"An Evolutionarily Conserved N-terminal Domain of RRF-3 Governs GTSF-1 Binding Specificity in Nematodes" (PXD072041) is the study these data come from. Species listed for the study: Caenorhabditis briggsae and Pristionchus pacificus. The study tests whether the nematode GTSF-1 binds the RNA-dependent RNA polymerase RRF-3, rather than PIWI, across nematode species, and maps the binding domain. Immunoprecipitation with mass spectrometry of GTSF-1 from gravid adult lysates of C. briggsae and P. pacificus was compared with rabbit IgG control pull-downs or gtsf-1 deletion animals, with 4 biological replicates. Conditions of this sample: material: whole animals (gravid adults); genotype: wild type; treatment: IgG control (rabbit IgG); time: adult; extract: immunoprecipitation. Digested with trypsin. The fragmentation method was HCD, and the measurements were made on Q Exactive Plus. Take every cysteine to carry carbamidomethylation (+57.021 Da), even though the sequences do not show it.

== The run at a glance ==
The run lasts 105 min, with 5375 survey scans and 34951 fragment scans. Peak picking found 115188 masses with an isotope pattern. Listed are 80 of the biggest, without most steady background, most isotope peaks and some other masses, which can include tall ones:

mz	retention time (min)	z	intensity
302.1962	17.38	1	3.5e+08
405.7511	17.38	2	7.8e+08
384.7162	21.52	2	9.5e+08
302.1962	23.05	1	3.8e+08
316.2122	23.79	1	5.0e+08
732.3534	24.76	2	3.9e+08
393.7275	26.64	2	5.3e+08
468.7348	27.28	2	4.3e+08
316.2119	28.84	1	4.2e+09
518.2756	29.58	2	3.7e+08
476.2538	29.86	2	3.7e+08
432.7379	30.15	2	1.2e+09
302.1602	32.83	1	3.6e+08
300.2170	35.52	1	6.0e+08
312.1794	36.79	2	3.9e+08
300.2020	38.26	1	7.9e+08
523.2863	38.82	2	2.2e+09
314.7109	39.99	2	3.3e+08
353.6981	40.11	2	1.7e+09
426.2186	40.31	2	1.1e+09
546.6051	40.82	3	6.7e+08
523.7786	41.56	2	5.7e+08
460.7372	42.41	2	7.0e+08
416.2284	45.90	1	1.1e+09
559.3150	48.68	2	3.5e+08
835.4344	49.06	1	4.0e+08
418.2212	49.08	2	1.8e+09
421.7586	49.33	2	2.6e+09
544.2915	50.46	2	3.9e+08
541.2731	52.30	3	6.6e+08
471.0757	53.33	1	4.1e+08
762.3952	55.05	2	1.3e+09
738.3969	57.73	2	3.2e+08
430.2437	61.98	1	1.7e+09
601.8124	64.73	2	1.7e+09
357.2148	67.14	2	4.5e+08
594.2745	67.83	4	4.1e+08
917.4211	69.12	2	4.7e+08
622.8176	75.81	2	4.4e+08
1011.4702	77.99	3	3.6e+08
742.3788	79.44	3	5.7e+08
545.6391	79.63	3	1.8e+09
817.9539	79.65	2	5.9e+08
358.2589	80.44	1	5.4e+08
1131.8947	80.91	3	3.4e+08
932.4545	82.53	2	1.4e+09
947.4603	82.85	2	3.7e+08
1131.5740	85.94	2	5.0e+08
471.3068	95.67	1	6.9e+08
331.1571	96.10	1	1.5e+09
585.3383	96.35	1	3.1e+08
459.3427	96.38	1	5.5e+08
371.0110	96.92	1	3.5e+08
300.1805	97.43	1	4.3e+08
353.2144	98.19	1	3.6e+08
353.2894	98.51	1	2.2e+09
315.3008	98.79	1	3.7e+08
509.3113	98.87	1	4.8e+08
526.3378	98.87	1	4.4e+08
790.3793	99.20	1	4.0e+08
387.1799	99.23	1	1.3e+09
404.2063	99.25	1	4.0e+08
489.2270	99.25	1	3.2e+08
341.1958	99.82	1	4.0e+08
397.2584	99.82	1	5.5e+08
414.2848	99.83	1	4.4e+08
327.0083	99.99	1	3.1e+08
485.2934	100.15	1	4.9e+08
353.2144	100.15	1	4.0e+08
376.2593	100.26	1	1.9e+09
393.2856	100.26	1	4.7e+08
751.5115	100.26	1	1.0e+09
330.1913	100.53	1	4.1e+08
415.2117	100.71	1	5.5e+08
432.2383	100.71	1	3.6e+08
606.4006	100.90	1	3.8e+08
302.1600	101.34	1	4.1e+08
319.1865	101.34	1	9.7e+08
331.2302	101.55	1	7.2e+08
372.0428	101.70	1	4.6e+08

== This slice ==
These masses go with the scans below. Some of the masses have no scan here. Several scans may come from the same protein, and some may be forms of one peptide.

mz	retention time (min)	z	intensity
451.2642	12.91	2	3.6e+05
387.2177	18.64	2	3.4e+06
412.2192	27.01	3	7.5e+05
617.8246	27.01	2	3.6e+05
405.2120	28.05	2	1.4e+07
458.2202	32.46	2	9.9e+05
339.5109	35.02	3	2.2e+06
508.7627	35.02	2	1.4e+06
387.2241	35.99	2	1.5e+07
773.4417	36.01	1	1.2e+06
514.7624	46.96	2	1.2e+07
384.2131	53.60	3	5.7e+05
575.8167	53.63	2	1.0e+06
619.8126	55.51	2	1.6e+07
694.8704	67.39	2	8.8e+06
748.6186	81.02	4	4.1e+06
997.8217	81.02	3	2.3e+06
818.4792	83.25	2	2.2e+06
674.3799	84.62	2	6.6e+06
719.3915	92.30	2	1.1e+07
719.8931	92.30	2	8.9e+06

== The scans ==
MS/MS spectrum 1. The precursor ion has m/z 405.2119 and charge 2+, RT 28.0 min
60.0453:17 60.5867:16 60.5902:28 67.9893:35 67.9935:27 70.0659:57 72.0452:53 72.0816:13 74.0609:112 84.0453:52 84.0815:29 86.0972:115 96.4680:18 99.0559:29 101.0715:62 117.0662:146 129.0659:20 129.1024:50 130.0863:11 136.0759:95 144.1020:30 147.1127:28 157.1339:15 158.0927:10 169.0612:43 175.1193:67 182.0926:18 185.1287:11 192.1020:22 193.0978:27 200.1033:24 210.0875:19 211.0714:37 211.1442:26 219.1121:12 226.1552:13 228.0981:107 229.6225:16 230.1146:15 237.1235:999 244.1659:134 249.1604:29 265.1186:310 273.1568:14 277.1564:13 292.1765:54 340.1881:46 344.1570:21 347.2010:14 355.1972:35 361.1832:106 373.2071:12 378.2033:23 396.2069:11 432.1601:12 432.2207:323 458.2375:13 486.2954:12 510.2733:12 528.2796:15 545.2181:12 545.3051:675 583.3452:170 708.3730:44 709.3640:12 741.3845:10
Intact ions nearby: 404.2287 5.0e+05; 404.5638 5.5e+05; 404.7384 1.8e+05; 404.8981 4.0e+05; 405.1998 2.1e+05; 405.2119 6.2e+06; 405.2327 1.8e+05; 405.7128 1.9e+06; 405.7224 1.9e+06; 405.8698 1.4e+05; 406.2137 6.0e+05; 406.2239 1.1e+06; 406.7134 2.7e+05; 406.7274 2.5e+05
Hits:
* TYLAGER (confidence 0.98)
Assignments: {"237.12": "a2", "545.31": "y5", "432.22": "y4", "265.12": "b2", "86.10": "immonium L/I", "74.06": "a1", "361.18": "y3", "136.08": "immonium Y", "175.12": "y1", "101.07": "internal AG-CO", "84.05": "immonium E-H2O", "708.37": "y6", "249.16": "internal YL-CO", "378.20": "b3", "344.16": "y3-NH3", "129.07": "internal AG", "157.13": "internal LA-CO", "528.28": "y5-NH3", "273.16": "y5++", "277.16": "internal YL", "396.21": "precursor-H2O++", "185.13": "internal LA", "158.09": "y1-NH3"}

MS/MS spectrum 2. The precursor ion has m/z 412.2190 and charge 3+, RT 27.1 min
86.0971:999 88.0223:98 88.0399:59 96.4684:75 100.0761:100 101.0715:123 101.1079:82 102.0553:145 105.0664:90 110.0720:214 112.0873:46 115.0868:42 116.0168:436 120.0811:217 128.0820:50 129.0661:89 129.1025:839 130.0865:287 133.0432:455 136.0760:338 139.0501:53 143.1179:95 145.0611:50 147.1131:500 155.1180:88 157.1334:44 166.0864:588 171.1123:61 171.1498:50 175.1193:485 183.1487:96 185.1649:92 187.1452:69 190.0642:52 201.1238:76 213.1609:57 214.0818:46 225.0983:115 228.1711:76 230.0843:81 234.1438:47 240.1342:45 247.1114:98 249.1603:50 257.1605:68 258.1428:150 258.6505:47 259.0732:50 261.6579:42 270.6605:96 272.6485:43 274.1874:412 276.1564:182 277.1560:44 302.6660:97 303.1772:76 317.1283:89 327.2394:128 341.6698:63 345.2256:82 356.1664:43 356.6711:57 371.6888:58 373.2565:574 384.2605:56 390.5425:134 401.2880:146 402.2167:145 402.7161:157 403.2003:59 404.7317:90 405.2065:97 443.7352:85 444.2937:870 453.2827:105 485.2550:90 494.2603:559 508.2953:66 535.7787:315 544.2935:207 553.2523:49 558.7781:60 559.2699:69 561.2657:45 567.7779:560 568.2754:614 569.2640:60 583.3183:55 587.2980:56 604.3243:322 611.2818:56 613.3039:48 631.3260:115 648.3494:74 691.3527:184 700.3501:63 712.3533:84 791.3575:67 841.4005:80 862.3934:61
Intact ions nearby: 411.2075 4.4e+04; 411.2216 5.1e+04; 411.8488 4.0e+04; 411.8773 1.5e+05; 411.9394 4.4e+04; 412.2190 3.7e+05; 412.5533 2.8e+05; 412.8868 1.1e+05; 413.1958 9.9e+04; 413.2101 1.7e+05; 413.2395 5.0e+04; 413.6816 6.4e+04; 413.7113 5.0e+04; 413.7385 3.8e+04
Hits:
* KVVGCSCAVVR (confidence 0.99)
Assignments: {"444.29": "y4", "373.26": "y3", "175.12": "y1", "133.04": "immonium C(cam)", "274.19": "y2", "604.32": "y5", "544.29": "b5", "691.35": "y6", "327.24": "b3", "631.33": "b6", "302.67": "y5++", "317.13": "internal VGC", "155.12": "b3-H2O++", "101.11": "a1", "228.17": "b2", "257.16": "y2-NH3", "791.36": "b7", "862.39": "b8", "587.30": "y5-NH3", "384.26": "b4", "112.09": "immonium R-NH3", "272.65": "b5++"}

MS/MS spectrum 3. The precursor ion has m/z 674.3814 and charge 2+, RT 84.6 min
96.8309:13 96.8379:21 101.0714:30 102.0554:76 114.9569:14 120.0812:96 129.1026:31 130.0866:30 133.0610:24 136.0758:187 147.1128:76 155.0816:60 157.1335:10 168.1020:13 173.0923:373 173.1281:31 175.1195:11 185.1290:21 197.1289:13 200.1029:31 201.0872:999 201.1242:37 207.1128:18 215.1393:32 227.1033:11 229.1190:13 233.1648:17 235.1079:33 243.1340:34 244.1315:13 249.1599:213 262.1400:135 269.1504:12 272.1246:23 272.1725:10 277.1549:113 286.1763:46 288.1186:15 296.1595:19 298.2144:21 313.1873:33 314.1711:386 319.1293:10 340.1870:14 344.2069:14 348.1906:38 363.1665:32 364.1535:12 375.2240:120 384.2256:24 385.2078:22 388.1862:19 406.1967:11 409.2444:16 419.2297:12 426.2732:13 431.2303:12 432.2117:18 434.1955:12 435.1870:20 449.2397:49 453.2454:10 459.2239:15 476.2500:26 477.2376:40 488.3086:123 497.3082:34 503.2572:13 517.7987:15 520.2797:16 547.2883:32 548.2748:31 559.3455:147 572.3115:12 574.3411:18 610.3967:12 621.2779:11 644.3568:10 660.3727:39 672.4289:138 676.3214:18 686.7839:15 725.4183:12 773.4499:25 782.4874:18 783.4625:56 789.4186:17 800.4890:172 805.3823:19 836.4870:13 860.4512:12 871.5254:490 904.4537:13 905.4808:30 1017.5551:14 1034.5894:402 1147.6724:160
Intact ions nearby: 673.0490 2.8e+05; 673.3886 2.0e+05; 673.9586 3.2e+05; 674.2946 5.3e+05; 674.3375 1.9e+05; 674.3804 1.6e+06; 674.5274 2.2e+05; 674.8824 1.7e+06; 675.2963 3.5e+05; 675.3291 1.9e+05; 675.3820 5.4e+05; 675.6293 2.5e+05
Hits:
* AELYAQLALLDK (confidence 0.99)
Assignments: {"201.09": "b2", "871.53": "y8", "1034.59": "y9", "314.17": "b3", "173.09": "a2", "249.16": "internal LY-CO", "136.08": "immonium Y", "800.49": "y7", "1147.67": "y10", "559.35": "y5", "672.43": "y6", "262.14": "y2", "488.31": "y4", "375.22": "y3", "277.15": "internal LY", "102.06": "immonium E", "147.11": "y1", "783.46": "y7-NH3", "449.24": "a4", "286.18": "a3", "477.24": "b4", "348.19": "internal LYA", "201.12": "internal LD-CO", "243.13": "internal EL", "313.19": "internal AQL", "235.11": "internal YA", "363.17": "internal YAQ", "215.14": "internal EL-CO", "548.27": "b5", "200.10": "internal AQ", "129.10": "y1-H2O", "130.09": "y1-NH3", "101.07": "immonium Q", "476.25": "internal LYAQ", "384.23": "internal AQLA", "185.13": "internal LA", "298.21": "internal LAL", "296.16": "b3-H2O", "388.19": "internal ELY-H2O", "574.34": "y10++", "207.11": "internal YA-CO", "789.42": "b7", "520.28": "a5", "517.80": "y9++", "459.22": "b4-H2O", "1017.56": "y9-NH3", "229.12": "internal LD", "244.13": "y2-H2O", "426.27": "internal QLAL", "860.45": "b8", "406.20": "internal ELY", "157.13": "internal LA-CO"}

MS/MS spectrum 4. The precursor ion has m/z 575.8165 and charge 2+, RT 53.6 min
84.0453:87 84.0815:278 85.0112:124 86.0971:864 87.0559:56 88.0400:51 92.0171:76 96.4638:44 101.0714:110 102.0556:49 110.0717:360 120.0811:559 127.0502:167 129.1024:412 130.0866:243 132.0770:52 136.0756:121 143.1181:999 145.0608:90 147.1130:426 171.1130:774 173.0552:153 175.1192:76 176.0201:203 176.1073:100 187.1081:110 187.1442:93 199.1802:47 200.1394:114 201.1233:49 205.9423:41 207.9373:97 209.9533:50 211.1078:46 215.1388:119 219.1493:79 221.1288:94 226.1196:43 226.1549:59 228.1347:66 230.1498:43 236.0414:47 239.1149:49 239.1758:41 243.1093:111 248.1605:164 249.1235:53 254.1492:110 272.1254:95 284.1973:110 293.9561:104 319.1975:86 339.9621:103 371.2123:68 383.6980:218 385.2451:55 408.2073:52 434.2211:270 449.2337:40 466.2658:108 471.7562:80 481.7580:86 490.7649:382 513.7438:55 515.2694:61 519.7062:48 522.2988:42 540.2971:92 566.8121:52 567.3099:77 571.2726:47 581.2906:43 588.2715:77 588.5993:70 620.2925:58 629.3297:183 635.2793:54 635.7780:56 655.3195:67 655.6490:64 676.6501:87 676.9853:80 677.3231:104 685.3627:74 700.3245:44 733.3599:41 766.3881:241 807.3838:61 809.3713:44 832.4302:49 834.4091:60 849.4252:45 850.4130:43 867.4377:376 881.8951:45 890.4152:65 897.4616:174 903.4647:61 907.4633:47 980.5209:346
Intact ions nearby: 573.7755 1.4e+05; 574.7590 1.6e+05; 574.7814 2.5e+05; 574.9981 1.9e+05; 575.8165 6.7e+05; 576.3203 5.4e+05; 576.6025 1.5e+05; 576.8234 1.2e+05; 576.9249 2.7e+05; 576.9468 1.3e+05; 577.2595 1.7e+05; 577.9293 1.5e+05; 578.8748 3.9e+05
Hits:
* AVLTHYFATK (confidence 0.99)
Assignments: {"143.12": "a2", "86.10": "immonium L/I", "171.11": "b2", "120.08": "immonium F", "147.11": "y1", "129.10": "y1-H2O", "490.76": "y8++", "867.44": "y7", "110.07": "immonium H", "980.52": "y8", "84.08": "immonium K-NH3", "434.22": "y7++", "130.09": "y1-NH3", "766.39": "y6", "383.70": "y6++", "629.33": "y5", "248.16": "y2", "136.08": "immonium Y", "215.14": "internal LT", "284.20": "b3", "466.27": "y4", "187.14": "internal LT-CO", "540.30": "y9++", "319.20": "y3", "481.76": "y8-H2O++", "685.36": "b6", "903.46": "b8", "385.25": "b4", "566.81": "precursor-H2O++", "239.11": "internal TH", "832.43": "b7", "849.43": "y7-H2O", "230.15": "y2-H2O", "850.41": "y7-NH3", "522.30": "b5"}

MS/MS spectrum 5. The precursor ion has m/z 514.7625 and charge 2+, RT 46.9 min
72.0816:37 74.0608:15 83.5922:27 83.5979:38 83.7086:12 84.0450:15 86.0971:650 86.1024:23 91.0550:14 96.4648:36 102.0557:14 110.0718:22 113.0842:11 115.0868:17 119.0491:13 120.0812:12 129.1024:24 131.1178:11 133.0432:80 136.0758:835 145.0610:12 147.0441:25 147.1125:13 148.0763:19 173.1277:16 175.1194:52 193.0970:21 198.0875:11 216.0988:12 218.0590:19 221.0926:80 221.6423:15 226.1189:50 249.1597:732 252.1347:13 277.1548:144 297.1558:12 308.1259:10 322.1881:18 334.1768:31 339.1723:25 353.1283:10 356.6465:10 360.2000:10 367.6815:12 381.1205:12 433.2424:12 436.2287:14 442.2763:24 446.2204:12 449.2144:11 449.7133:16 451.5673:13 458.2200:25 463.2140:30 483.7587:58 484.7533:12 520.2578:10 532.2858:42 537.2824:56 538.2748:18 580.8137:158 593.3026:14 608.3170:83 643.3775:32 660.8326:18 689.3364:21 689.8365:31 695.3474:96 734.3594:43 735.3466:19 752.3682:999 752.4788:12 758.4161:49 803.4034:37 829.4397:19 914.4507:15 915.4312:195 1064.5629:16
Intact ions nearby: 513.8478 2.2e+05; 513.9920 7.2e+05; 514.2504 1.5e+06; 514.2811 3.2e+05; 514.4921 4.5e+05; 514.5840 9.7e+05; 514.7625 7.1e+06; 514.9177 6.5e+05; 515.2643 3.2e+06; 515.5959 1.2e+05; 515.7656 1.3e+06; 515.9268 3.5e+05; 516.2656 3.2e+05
Hits:
* LYGSATNFR (confidence 0.99)
Assignments: {"752.37": "y7", "136.08": "immonium Y", "249.16": "a2", "86.10": "immonium L/I", "915.43": "y8", "277.15": "b2", "695.35": "y6", "608.32": "y5", "221.09": "internal YG", "537.28": "y4", "175.12": "y1", "734.36": "y7-H2O", "334.18": "b3", "339.17": "y6-H2O++", "458.22": "y8++", "193.10": "internal YG-CO", "735.35": "y7-NH3", "322.19": "y2", "74.06": "immonium T", "436.23": "y3", "145.06": "internal GS", "120.08": "immonium F", "367.68": "y7-H2O++", "216.10": "internal TN", "198.09": "internal TN-H2O", "449.21": "y8-H2O++", "520.26": "y4-NH3", "308.13": "internal YGS"}

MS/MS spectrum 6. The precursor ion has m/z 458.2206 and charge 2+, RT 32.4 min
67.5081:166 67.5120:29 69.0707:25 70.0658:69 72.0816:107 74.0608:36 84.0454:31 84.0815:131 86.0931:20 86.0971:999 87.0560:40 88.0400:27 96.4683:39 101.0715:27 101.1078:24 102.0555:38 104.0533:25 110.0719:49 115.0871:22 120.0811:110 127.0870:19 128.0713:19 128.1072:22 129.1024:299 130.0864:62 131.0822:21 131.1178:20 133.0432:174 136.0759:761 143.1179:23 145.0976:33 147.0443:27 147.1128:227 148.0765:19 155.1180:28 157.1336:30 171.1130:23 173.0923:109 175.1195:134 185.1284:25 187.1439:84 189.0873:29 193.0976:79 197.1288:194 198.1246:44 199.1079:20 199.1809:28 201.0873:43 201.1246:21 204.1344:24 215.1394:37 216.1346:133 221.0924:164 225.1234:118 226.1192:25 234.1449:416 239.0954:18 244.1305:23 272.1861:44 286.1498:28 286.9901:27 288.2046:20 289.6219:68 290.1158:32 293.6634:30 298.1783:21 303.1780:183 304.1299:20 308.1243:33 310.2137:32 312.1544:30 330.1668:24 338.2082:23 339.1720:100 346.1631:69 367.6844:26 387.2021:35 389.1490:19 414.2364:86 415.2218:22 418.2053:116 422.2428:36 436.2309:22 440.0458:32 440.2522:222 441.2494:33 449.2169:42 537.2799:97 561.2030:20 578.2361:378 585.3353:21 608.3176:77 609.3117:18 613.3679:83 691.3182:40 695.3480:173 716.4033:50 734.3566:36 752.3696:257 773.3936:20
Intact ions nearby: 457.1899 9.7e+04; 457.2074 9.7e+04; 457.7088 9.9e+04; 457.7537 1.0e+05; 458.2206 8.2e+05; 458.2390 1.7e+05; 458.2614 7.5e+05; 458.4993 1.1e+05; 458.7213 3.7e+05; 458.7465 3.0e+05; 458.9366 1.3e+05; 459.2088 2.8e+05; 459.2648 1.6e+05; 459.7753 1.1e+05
Relative to scan 5, this peptide measures about 113.08 Da lighter. The peaks in common include scan 5's y1, y3, y4, y5, y6 and y7. Shifted by that mass: scan 5's b3 to 221.09 (b2 here).
Hits:
* YGSATNFR (confidence 0.99)
Assignments: {"136.08": "immonium Y", "752.37": "y7", "695.35": "y6", "221.09": "b2", "175.12": "y1", "120.08": "immonium F", "339.17": "y6-H2O++", "537.28": "y4", "193.10": "a2", "608.32": "y5", "449.22": "precursor-H2O++", "87.06": "immonium N", "74.06": "immonium T", "734.36": "y7-H2O", "308.12": "b3", "290.12": "b3-H2O", "367.68": "y7-H2O++", "436.23": "y3"}

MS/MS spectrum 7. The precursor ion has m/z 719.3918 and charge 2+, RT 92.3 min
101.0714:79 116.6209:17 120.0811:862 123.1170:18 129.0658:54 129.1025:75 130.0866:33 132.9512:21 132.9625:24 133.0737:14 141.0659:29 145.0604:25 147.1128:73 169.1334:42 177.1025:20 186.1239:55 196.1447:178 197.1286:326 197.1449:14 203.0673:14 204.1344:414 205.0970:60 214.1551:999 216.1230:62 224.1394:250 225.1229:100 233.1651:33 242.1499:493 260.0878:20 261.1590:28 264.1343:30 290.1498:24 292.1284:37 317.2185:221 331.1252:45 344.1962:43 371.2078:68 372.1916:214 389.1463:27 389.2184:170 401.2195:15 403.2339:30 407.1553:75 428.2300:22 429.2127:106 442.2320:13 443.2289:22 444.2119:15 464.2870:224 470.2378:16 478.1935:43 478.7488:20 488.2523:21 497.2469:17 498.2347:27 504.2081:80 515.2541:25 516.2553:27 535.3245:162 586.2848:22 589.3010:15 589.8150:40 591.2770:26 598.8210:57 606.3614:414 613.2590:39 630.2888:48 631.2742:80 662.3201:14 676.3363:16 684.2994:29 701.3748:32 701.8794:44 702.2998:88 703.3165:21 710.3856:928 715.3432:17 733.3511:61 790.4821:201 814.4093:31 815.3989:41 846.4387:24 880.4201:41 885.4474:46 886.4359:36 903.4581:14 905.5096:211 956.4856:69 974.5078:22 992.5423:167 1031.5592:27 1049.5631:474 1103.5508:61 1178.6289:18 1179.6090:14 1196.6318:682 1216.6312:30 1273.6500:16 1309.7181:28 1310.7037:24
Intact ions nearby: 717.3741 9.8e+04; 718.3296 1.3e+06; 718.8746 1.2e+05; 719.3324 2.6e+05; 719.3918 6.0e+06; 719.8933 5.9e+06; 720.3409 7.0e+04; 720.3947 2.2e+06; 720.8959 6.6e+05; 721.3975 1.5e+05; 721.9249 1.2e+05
Hits:
* QLFGSDAIAAFLGK (confidence 0.99)
Assignments: {"214.16": "a2", "710.39": "precursor-H2O++", "120.08": "immonium F", "1196.63": "y12", "242.15": "b2", "1049.56": "y11", "204.13": "y2", "606.36": "y6", "224.14": "b2-H2O", "464.29": "y4", "317.22": "y3", "372.19": "b3-NH3", "905.51": "y9", "790.48": "y8", "389.22": "b3", "992.54": "y10", "535.32": "y5", "429.21": "b4-NH3", "225.12": "b2-NH3", "631.27": "b6-NH3", "101.07": "a1", "407.16": "internal FGSD", "129.10": "y1-H2O", "147.11": "y1", "956.49": "b10-H2O", "371.21": "b3-H2O", "1103.55": "b11-H2O", "205.10": "internal FG", "598.82": "y12++", "186.12": "y2-H2O", "630.29": "b6-H2O", "885.45": "b9-H2O", "331.13": "internal GSDA", "815.40": "b8-NH3", "589.82": "y12-H2O++", "292.13": "internal FGS", "886.44": "b9-NH3", "233.17": "internal LF-CO", "130.09": "y1-NH3", "814.41": "b8-H2O", "403.23": "internal IAAF", "1216.63": "b12-H2O", "1309.72": "y13", "261.16": "internal LF", "1031.56": "y11-H2O", "145.06": "internal GS", "290.15": "internal AAF", "428.23": "b4-H2O", "177.10": "internal FG-CO", "260.09": "internal GSD", "1178.63": "y12-H2O", "1273.65": "b13-H2O", "903.46": "b9", "1179.61": "y12-NH3", "203.07": "internal SD"}

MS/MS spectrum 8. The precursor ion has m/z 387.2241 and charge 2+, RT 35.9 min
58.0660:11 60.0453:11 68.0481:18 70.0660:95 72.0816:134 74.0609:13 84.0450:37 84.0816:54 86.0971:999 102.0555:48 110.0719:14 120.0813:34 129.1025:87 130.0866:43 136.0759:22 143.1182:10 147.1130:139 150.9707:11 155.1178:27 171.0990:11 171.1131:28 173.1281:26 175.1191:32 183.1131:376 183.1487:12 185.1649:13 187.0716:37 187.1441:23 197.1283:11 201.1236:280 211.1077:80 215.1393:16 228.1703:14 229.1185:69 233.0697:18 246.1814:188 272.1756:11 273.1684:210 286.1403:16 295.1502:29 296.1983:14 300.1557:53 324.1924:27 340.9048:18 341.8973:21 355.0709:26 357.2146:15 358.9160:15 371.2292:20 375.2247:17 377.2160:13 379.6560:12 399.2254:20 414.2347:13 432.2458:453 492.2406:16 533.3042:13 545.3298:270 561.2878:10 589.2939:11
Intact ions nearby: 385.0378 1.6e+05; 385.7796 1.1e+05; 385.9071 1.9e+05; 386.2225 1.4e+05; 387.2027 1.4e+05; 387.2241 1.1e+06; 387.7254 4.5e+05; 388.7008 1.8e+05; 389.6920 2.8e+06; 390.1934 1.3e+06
Hits:
* EVLGEVK (confidence 0.90)
Assignments: {"86.10": "immonium L/I", "432.25": "y4", "201.12": "a2", "545.33": "y5", "273.17": "y5++", "246.18": "y2", "147.11": "y1", "72.08": "immonium V", "129.10": "y1-H2O", "211.11": "b2-H2O", "229.12": "b2", "84.08": "immonium K-NH3", "300.16": "internal LGE", "102.06": "a1", "130.09": "y1-NH3", "84.05": "immonium E-H2O", "187.07": "internal GE", "171.11": "internal LG", "324.19": "b3-H2O", "399.23": "b4", "371.23": "a4", "375.22": "y3", "286.14": "internal GEV", "357.21": "y3-H2O", "228.17": "y2-H2O", "414.23": "y4-H2O", "143.12": "internal LG-CO"}

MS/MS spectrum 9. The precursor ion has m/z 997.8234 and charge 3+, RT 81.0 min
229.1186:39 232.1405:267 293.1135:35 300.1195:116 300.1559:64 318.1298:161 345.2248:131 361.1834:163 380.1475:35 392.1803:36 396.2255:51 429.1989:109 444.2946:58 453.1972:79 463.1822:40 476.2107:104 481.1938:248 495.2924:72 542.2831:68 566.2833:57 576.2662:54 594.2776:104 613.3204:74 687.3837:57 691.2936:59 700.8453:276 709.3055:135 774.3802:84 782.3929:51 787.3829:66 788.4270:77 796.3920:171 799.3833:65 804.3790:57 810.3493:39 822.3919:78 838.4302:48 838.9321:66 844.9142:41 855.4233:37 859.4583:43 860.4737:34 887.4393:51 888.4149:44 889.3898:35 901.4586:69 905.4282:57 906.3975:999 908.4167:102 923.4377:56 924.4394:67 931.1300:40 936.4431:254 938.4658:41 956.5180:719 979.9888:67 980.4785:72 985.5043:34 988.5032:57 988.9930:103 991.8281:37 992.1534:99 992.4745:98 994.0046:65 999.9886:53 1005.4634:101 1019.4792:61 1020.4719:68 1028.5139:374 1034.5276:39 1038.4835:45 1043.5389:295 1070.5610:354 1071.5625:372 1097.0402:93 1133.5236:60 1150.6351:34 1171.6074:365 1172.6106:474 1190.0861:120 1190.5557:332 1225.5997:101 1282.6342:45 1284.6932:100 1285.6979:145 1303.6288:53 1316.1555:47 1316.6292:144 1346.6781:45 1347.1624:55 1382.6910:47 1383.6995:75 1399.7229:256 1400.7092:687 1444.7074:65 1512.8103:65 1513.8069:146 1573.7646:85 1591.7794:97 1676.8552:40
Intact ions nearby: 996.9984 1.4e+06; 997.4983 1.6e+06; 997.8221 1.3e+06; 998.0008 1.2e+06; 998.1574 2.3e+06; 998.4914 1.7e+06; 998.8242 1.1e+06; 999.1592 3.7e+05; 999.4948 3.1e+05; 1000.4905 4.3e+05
Hits:
* AEVELAGEHPPADKFPLGQVPAFDDGER (confidence 0.98)
Assignments: {"906.40": "y8", "1028.51": "y19++", "1190.56": "y11", "1043.54": "b20++", "700.85": "y13++", "936.44": "b9", "796.39": "b15++", "361.18": "y3", "1190.09": "y22++", "429.20": "b4", "476.21": "y4", "1005.46": "y9", "1225.60": "y23++", "992.15": "precursor-NH3+++", "1591.78": "b15", "1097.04": "y20++", "1573.76": "b15-H2O", "774.38": "y14++", "613.32": "b6", "495.29": "internal PLGQV", "901.46": "b17++", "542.28": "b5", "979.99": "y18++", "787.38": "b15-H2O++", "838.93": "y15++ isotope", "994.00": "b19++", "1444.71": "b14", "799.38": "b8", "300.16": "b3", "1133.52": "y10", "1303.63": "y12", "396.23": "internal PLGQ", "838.43": "y15++", "1316.16": "b25++", "844.91": "b16++", "931.13": "y26+++", "229.12": "internal EV", "1034.53": "b20-H2O++", "991.83": "precursor-H2O+++"}

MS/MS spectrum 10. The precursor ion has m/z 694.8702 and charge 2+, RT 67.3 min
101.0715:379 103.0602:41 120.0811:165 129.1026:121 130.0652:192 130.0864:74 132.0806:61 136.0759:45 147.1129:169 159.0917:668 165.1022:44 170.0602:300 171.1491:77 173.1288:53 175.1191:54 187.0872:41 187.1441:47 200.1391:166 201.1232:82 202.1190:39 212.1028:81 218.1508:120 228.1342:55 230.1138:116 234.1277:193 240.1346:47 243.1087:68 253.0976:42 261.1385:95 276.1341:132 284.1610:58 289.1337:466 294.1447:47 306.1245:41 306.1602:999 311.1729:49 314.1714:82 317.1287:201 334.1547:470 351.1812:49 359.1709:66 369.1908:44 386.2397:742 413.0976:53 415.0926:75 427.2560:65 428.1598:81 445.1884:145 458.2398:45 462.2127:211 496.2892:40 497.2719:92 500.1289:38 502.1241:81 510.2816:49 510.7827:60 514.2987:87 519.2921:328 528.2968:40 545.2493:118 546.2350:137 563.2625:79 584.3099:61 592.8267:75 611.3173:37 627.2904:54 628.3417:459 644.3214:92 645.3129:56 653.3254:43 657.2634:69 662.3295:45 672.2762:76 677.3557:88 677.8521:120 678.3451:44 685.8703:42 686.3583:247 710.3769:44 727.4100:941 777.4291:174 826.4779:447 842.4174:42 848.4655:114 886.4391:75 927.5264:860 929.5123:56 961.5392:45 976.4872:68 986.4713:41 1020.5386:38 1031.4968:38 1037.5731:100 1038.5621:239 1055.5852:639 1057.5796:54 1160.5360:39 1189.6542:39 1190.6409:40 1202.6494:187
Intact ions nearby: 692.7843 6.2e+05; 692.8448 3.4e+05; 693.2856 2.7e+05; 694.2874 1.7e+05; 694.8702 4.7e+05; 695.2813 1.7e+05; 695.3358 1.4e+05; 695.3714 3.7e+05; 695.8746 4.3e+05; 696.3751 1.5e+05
Hits:
* WFQTVVNQPAAK (confidence 0.99)
Assignments: {"306.16": "a2", "727.41": "y7", "927.53": "y9", "386.24": "y4", "159.09": "immonium W", "1055.59": "y10", "334.15": "b2", "628.34": "y6", "826.48": "y8", "101.07": "immonium Q", "519.29": "y10-H2O++", "686.36": "precursor-NH3++", "1038.56": "y10-NH3", "462.21": "b3", "1202.65": "y11", "147.11": "y1", "200.14": "y2-H2O", "120.08": "immonium F", "445.19": "b3-NH3", "546.24": "b4-NH3", "276.13": "internal FQ", "129.10": "y1-H2O", "218.15": "y2", "545.25": "b4-H2O", "230.11": "internal QT", "1037.57": "y10-H2O", "644.32": "b5-H2O", "497.27": "y5-NH3", "514.30": "y5", "201.12": "y2-NH3", "212.10": "internal QT-H2O", "563.26": "b4", "592.83": "y11-H2O++", "130.09": "y1-NH3", "243.11": "internal NQ", "240.13": "internal PAA", "662.33": "b5", "710.38": "y7-NH3", "685.87": "precursor-H2O++", "986.47": "b8-NH3", "528.30": "y10++", "202.12": "internal QT-CO", "611.32": "y6-NH3"}

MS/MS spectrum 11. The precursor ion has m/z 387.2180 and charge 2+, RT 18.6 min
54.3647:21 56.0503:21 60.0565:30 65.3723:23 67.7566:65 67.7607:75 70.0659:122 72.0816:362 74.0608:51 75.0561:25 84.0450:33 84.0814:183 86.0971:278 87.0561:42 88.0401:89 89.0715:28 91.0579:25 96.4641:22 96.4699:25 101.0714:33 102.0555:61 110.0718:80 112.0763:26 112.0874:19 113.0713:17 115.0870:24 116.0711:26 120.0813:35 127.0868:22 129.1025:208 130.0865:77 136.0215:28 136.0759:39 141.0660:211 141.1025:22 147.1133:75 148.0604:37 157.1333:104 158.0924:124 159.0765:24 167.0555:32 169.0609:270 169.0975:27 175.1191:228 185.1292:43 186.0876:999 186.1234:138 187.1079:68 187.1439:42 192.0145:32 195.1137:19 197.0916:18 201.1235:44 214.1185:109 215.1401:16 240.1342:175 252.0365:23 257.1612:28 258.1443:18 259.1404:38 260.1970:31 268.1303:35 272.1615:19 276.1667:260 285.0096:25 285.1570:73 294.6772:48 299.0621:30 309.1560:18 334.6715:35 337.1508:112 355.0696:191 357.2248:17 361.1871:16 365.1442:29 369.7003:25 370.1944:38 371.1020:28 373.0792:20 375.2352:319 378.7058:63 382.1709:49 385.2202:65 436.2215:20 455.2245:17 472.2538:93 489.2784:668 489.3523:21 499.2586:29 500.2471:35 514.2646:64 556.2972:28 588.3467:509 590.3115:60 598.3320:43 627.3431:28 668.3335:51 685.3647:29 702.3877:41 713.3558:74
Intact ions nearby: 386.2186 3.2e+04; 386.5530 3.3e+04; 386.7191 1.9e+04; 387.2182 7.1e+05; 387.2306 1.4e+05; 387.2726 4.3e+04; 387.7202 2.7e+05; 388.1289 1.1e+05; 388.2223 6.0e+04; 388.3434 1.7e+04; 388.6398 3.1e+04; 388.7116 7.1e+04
Hits:
* ANVNVTR (confidence 0.99)
Assignments: {"186.09": "b2", "489.28": "y4", "588.35": "y5", "72.08": "immonium V", "375.24": "y3", "169.06": "b2-NH3", "276.17": "y2", "175.12": "y1", "186.12": "internal NV-CO", "158.09": "a2", "214.12": "internal NV", "472.25": "y4-NH3", "285.16": "b3", "378.71": "precursor-NH3++", "74.06": "immonium T", "382.17": "b4-NH3", "294.68": "y5++", "201.12": "internal VT", "87.06": "immonium N", "702.39": "y6", "259.14": "y2-NH3", "268.13": "b3-NH3", "685.36": "y6-NH3", "257.16": "a3", "112.09": "immonium R-NH3", "357.22": "y3-H2O"}

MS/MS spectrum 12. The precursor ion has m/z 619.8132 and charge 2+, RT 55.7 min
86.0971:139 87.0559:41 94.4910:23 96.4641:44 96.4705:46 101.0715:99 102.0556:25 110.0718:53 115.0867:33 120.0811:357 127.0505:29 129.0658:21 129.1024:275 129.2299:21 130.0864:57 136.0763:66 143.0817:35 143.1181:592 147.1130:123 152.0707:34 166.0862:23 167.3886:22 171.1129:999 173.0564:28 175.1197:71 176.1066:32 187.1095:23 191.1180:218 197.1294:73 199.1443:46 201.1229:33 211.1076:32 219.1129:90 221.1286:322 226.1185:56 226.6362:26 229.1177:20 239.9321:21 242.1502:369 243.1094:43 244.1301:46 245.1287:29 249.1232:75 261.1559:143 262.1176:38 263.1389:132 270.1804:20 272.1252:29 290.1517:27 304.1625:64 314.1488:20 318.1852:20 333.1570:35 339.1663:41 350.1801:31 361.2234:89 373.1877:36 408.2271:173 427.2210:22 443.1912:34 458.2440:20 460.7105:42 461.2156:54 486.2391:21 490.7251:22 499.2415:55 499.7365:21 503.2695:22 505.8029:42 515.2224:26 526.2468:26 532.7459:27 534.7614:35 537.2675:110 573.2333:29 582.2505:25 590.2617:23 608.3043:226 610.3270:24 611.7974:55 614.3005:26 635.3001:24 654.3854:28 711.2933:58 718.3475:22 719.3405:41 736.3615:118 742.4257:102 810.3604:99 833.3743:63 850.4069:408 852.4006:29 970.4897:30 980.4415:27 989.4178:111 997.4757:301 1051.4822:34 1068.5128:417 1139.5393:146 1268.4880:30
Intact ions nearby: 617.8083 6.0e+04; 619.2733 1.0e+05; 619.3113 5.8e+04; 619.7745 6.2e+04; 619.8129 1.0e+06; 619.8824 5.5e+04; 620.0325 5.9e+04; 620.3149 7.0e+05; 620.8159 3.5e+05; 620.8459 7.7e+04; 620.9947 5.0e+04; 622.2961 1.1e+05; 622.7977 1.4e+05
Hits:
* VAAFNQAEFNK (confidence 0.99)
Assignments: {"171.11": "b2", "143.12": "a2", "1068.51": "y9", "850.41": "y7", "242.15": "b3", "120.08": "immonium F", "997.48": "y8", "129.10": "y1-H2O", "608.30": "y5", "191.12": "internal AF-CO", "408.23": "y3", "1139.54": "y10", "261.16": "y2", "147.11": "y1", "736.36": "y6", "537.27": "y4", "101.07": "immonium Q", "219.11": "internal AF", "833.37": "y7-NH3", "130.09": "y1-NH3", "499.24": "y8++", "461.22": "internal AFNQ", "244.13": "y2-NH3", "243.11": "internal NQ", "87.06": "immonium N", "719.34": "y6-NH3", "262.12": "internal FN", "333.16": "internal AFN", "534.76": "y9++", "143.08": "internal AA", "443.19": "internal NQAE", "1051.48": "y9-NH3", "115.09": "internal AA-CO", "290.15": "internal AAF", "980.44": "y8-NH3", "526.25": "y9-NH3++", "614.30": "b6-NH3", "102.06": "immonium E", "718.35": "y6-H2O", "490.73": "y8-NH3++", "486.24": "b5-NH3", "314.15": "internal NQA"}

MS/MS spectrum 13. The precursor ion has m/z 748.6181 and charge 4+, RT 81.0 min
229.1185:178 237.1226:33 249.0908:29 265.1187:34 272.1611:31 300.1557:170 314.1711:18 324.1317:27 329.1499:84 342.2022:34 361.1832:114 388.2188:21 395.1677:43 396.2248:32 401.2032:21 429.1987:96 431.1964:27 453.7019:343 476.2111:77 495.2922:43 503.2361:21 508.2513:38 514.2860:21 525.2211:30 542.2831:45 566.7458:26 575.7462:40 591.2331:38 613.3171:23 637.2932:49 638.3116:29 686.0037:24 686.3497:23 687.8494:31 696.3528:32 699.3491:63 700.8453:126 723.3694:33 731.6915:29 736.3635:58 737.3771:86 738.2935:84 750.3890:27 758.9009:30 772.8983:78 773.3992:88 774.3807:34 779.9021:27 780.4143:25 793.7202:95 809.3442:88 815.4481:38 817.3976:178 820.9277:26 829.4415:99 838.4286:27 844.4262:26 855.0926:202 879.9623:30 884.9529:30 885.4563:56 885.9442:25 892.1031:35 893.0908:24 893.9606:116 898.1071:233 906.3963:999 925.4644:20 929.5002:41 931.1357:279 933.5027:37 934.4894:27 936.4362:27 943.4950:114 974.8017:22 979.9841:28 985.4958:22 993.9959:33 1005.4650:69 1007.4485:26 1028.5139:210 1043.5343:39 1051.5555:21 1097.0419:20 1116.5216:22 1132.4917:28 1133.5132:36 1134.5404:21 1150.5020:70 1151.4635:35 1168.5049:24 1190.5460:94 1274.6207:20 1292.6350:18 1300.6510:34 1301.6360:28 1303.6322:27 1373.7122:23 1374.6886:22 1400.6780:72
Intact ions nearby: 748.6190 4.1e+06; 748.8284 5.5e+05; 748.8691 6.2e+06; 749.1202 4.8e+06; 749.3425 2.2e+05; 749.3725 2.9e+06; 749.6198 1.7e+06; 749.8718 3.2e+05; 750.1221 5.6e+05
The same neutral mass as scan 9, at another charge and at about the same time. Shared peaks include scan 9's y12, y13++, y14++, y15++, y18++, y19++, y20++ and y26+++.
Hits:
* AEVELAGEHPPADKFPLGQVPAFDDGER (confidence 0.99)
Assignments: {"906.40": "y8", "453.70": "y8++", "931.14": "y26+++", "898.11": "y25+++", "1028.51": "y19++", "855.09": "y24+++", "817.40": "y23+++", "229.12": "internal EV", "300.16": "b3", "700.85": "y13++", "361.18": "y3", "429.20": "b4", "793.72": "y22+++", "1190.55": "y11", "809.34": "y7", "476.21": "y4", "1400.68": "y13", "1005.47": "y9", "542.28": "b5", "395.17": "internal AGEH", "495.29": "internal PLGQV", "1043.53": "b20++", "591.23": "y5", "508.25": "b10-H2O++", "774.38": "y14++", "342.20": "internal VEL", "994.00": "b19++", "396.22": "internal PLGQ", "272.16": "a3", "731.69": "y20+++", "979.98": "y18++", "324.13": "internal GEH", "936.44": "b9", "431.20": "internal PAFD", "1303.63": "y12", "838.43": "y15++", "686.00": "y19+++", "613.32": "b6", "985.50": "b19-NH3++", "503.24": "y9++", "401.20": "a4", "514.29": "a5", "1097.04": "y20++", "314.17": "internal ELA"}

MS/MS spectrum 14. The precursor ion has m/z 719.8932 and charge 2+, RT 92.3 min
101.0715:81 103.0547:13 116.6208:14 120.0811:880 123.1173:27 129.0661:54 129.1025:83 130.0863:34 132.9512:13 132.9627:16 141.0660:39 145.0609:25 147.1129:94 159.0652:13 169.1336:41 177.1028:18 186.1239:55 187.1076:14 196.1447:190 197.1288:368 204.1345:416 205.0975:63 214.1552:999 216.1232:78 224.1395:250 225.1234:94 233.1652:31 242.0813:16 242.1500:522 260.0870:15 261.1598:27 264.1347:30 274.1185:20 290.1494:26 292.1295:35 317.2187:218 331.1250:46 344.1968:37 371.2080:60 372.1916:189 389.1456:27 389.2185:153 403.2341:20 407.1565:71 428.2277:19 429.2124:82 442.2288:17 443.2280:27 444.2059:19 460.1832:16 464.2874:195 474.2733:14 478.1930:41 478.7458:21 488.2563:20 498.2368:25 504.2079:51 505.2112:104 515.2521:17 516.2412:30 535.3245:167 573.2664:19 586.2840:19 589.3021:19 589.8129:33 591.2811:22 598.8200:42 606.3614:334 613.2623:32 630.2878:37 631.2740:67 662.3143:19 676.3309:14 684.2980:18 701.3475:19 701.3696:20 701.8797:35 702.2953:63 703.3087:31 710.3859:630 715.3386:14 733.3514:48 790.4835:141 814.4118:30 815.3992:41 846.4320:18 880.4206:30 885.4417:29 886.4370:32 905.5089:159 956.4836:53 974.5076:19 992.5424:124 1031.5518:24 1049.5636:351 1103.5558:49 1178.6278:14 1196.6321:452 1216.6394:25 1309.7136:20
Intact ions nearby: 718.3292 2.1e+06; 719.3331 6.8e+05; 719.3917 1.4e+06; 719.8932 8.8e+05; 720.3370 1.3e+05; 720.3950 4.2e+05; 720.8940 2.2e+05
Hits:
* QLFGSDAIAAFLGK with an M+1 precursor (confidence 0.99)
Assignments: {"214.16": "a2", "120.08": "immonium F", "710.39": "precursor-H2O++", "242.15": "b2", "1196.63": "y12", "204.13": "y2", "1049.56": "y11", "606.36": "y6", "224.14": "b2-H2O", "317.22": "y3", "464.29": "y4", "372.19": "b3-NH3", "535.32": "y5", "905.51": "y9", "389.22": "b3", "790.48": "y8", "992.54": "y10", "225.12": "b2-NH3", "147.11": "y1", "129.10": "y1-H2O", "429.21": "b4-NH3", "101.07": "a1", "407.16": "internal FGSD", "631.27": "b6-NH3", "205.10": "internal FG", "371.21": "b3-H2O", "186.12": "y2-H2O", "956.48": "b10-H2O", "1103.56": "b11-H2O", "331.13": "internal GSDA", "598.82": "y12++", "815.40": "b8-NH3", "630.29": "b6-H2O", "292.13": "internal FGS", "130.09": "y1-NH3", "589.81": "y12-H2O++", "886.44": "b9-NH3", "233.17": "internal LF-CO", "814.41": "b8-H2O", "516.24": "b5-NH3", "885.44": "b9-H2O", "261.16": "internal LF", "290.15": "internal AAF", "145.06": "internal GS", "1216.64": "b12-H2O", "1031.55": "y11-H2O", "274.12": "internal FGS-H2O", "403.23": "internal IAAF", "1309.71": "y13", "488.26": "y10-NH3++", "428.23": "b4-H2O", "177.10": "internal FG-CO", "260.09": "internal GSD", "1178.63": "y12-H2O", "187.11": "y2-NH3"}

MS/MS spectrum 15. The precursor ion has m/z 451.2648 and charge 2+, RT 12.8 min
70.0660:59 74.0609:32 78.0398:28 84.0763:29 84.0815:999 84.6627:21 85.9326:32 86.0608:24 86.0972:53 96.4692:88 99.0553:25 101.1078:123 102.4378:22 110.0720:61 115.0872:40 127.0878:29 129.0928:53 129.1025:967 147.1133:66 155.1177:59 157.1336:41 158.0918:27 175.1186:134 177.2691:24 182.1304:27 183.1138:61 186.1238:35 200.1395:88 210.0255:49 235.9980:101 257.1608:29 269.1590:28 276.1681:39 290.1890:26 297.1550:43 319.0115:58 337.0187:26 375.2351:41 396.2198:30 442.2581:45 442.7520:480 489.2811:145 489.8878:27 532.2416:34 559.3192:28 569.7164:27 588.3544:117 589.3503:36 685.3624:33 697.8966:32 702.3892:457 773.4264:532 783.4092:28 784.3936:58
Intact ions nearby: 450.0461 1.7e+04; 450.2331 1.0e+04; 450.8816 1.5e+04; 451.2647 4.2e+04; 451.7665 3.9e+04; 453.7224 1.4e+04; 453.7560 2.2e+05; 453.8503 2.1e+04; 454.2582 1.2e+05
Compared with scan 11, the neutral mass is about 128.09 Da heavier. Shared peaks include scan 11's y1, y2, y3, y4 and y6.
Hits:
* KANVNVTR (confidence 0.99)
Assignments: {"84.08": "immonium K-NH3", "773.43": "y7", "442.75": "precursor-NH3++", "702.39": "y6", "489.28": "y4", "175.12": "y1", "101.11": "a1", "200.14": "b2", "183.11": "b2-NH3", "442.26": "precursor-H2O++", "297.16": "b3-NH3", "375.24": "y3", "276.17": "y2", "685.36": "y6-NH3", "74.06": "immonium T", "396.22": "b4-NH3", "182.13": "b2-H2O", "158.09": "y1-NH3"}

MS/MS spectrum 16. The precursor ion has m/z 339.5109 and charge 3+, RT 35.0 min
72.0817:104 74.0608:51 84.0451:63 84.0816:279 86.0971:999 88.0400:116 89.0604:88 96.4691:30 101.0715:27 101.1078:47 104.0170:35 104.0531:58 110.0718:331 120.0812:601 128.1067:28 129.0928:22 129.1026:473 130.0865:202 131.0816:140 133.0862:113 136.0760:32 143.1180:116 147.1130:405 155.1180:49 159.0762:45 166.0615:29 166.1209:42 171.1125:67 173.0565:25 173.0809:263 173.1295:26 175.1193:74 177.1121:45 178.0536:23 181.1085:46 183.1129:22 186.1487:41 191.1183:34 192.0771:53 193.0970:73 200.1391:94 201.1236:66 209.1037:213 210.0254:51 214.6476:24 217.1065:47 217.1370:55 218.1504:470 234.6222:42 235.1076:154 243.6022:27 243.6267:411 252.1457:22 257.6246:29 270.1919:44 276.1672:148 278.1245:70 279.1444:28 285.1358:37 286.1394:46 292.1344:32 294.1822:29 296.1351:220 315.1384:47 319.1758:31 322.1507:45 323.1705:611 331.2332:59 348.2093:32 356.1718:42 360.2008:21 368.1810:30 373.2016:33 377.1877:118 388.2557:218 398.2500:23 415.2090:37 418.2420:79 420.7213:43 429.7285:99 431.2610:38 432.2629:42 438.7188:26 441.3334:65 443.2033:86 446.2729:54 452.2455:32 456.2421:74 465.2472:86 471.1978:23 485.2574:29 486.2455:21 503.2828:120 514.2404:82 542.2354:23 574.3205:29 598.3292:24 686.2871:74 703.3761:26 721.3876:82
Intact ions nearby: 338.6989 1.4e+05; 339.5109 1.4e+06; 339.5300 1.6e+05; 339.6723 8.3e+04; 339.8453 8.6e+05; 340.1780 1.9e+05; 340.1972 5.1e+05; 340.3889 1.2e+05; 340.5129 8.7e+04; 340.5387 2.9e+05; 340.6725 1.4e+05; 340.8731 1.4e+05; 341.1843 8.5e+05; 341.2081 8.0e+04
Hits:
* SAHFADGLAK (confidence 0.99)
Assignments: {"86.10": "immonium L/I", "120.08": "immonium F", "129.10": "y1-H2O", "218.15": "y2", "147.11": "y1", "110.07": "immonium H", "84.08": "immonium K-NH3", "296.14": "b3", "388.26": "y4", "209.10": "internal AH", "130.09": "y1-NH3", "131.08": "a2", "503.28": "y5", "88.04": "immonium D", "143.12": "internal GL-CO", "429.73": "y8++", "200.14": "y2-H2O", "443.20": "b4", "465.25": "y9++", "721.39": "y7", "514.24": "b5", "456.24": "y9-H2O++", "686.29": "b7", "278.12": "b3-H2O", "171.11": "internal GL", "201.12": "y2-NH3", "331.23": "y3", "74.06": "y1++", "101.11": "immonium K", "315.14": "b6++", "286.14": "internal DGL", "181.11": "internal AH-CO", "159.08": "b2", "420.72": "y8-H2O++", "356.17": "internal AHF", "166.12": "y3++", "285.14": "internal HF", "415.21": "a4", "574.32": "y6", "257.62": "b5++", "703.38": "y7-H2O", "173.06": "internal DG", "471.20": "internal HFAD", "252.15": "y5++", "486.25": "a5"}

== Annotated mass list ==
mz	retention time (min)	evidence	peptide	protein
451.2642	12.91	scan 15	KANVNVTR	eEF-1B gamma (A0A2A6CSP6)
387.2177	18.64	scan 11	ANVNVTR	eEF-1B gamma (A0A2A6CSP6)
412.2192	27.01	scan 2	KVVGCSCAVVR	Adenosine 3'-phospho 5'-phosphosulfate transporter 2 (A0A2A6CIJ6)
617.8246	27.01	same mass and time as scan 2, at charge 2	KVVGCSCAVVR	Adenosine 3'-phospho 5'-phosphosulfate transporter 2 (A0A2A6CIJ6)
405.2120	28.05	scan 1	TYLAGER	eEF-1B gamma (A0A2A6CSP6)
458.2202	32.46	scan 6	YGSATNFR	eEF-1B gamma (A0A2A6CSP6)
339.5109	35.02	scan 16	SAHFADGLAK	Adenosine 3'-phospho 5'-phosphosulfate transporter 2 (A0A2A6CIJ6)
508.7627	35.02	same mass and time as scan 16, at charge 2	SAHFADGLAK	Adenosine 3'-phospho 5'-phosphosulfate transporter 2 (A0A2A6CIJ6)
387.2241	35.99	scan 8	EVLGEVK	eEF-1B gamma (A0A2A6CSP6)
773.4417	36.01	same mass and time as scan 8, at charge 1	EVLGEVK	eEF-1B gamma (A0A2A6CSP6)
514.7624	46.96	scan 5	LYGSATNFR	eEF-1B gamma (A0A2A6CSP6)
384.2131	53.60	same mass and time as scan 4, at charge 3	AVLTHYFATK	Adenosine 3'-phospho 5'-phosphosulfate transporter 2 (A0A2A6CIJ6)
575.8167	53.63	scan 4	AVLTHYFATK	Adenosine 3'-phospho 5'-phosphosulfate transporter 2 (A0A2A6CIJ6)
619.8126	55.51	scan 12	VAAFNQAEFNK	eEF-1B gamma (A0A2A6CSP6)
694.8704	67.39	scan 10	WFQTVVNQPAAK	eEF-1B gamma (A0A2A6CSP6)
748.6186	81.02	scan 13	AEVELAGEHPPADKFPLGQVPAFDDGER	eEF-1B gamma (A0A2A6CSP6)
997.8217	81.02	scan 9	AEVELAGEHPPADKFPLGQVPAFDDGER	eEF-1B gamma (A0A2A6CSP6)
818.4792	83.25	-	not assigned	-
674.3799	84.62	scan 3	AELYAQLALLDK	eEF-1B gamma (A0A2A6CSP6)
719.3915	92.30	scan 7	QLFGSDAIAAFLGK	eEF-1B gamma (A0A2A6CSP6)
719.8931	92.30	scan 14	QLFGSDAIAAFLGK with an M+1 precursor	eEF-1B gamma (A0A2A6CSP6)

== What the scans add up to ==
- Scans 1, 3, 5, 6, 7, 8, 9, 10, 11, 12, 13, 14 and 15: 11 peptides of eEF-1B gamma (WBGene00099931, A0A2A6CSP6, Pristionchus pacificus). These scans cover residues 6-14, 27-68, 113-124, 130-136, 162-188 and 193-203 of its 411 residues.
- Scans 2, 4 and 16: 3 peptides of Adenosine 3'-phospho 5'-phosphosulfate transporter 2 (WBGene00091297, A0A2A6CIJ6, Pristionchus pacificus). These scans cover residues 36-45, 82-92 and 102-111 of its 496 residues.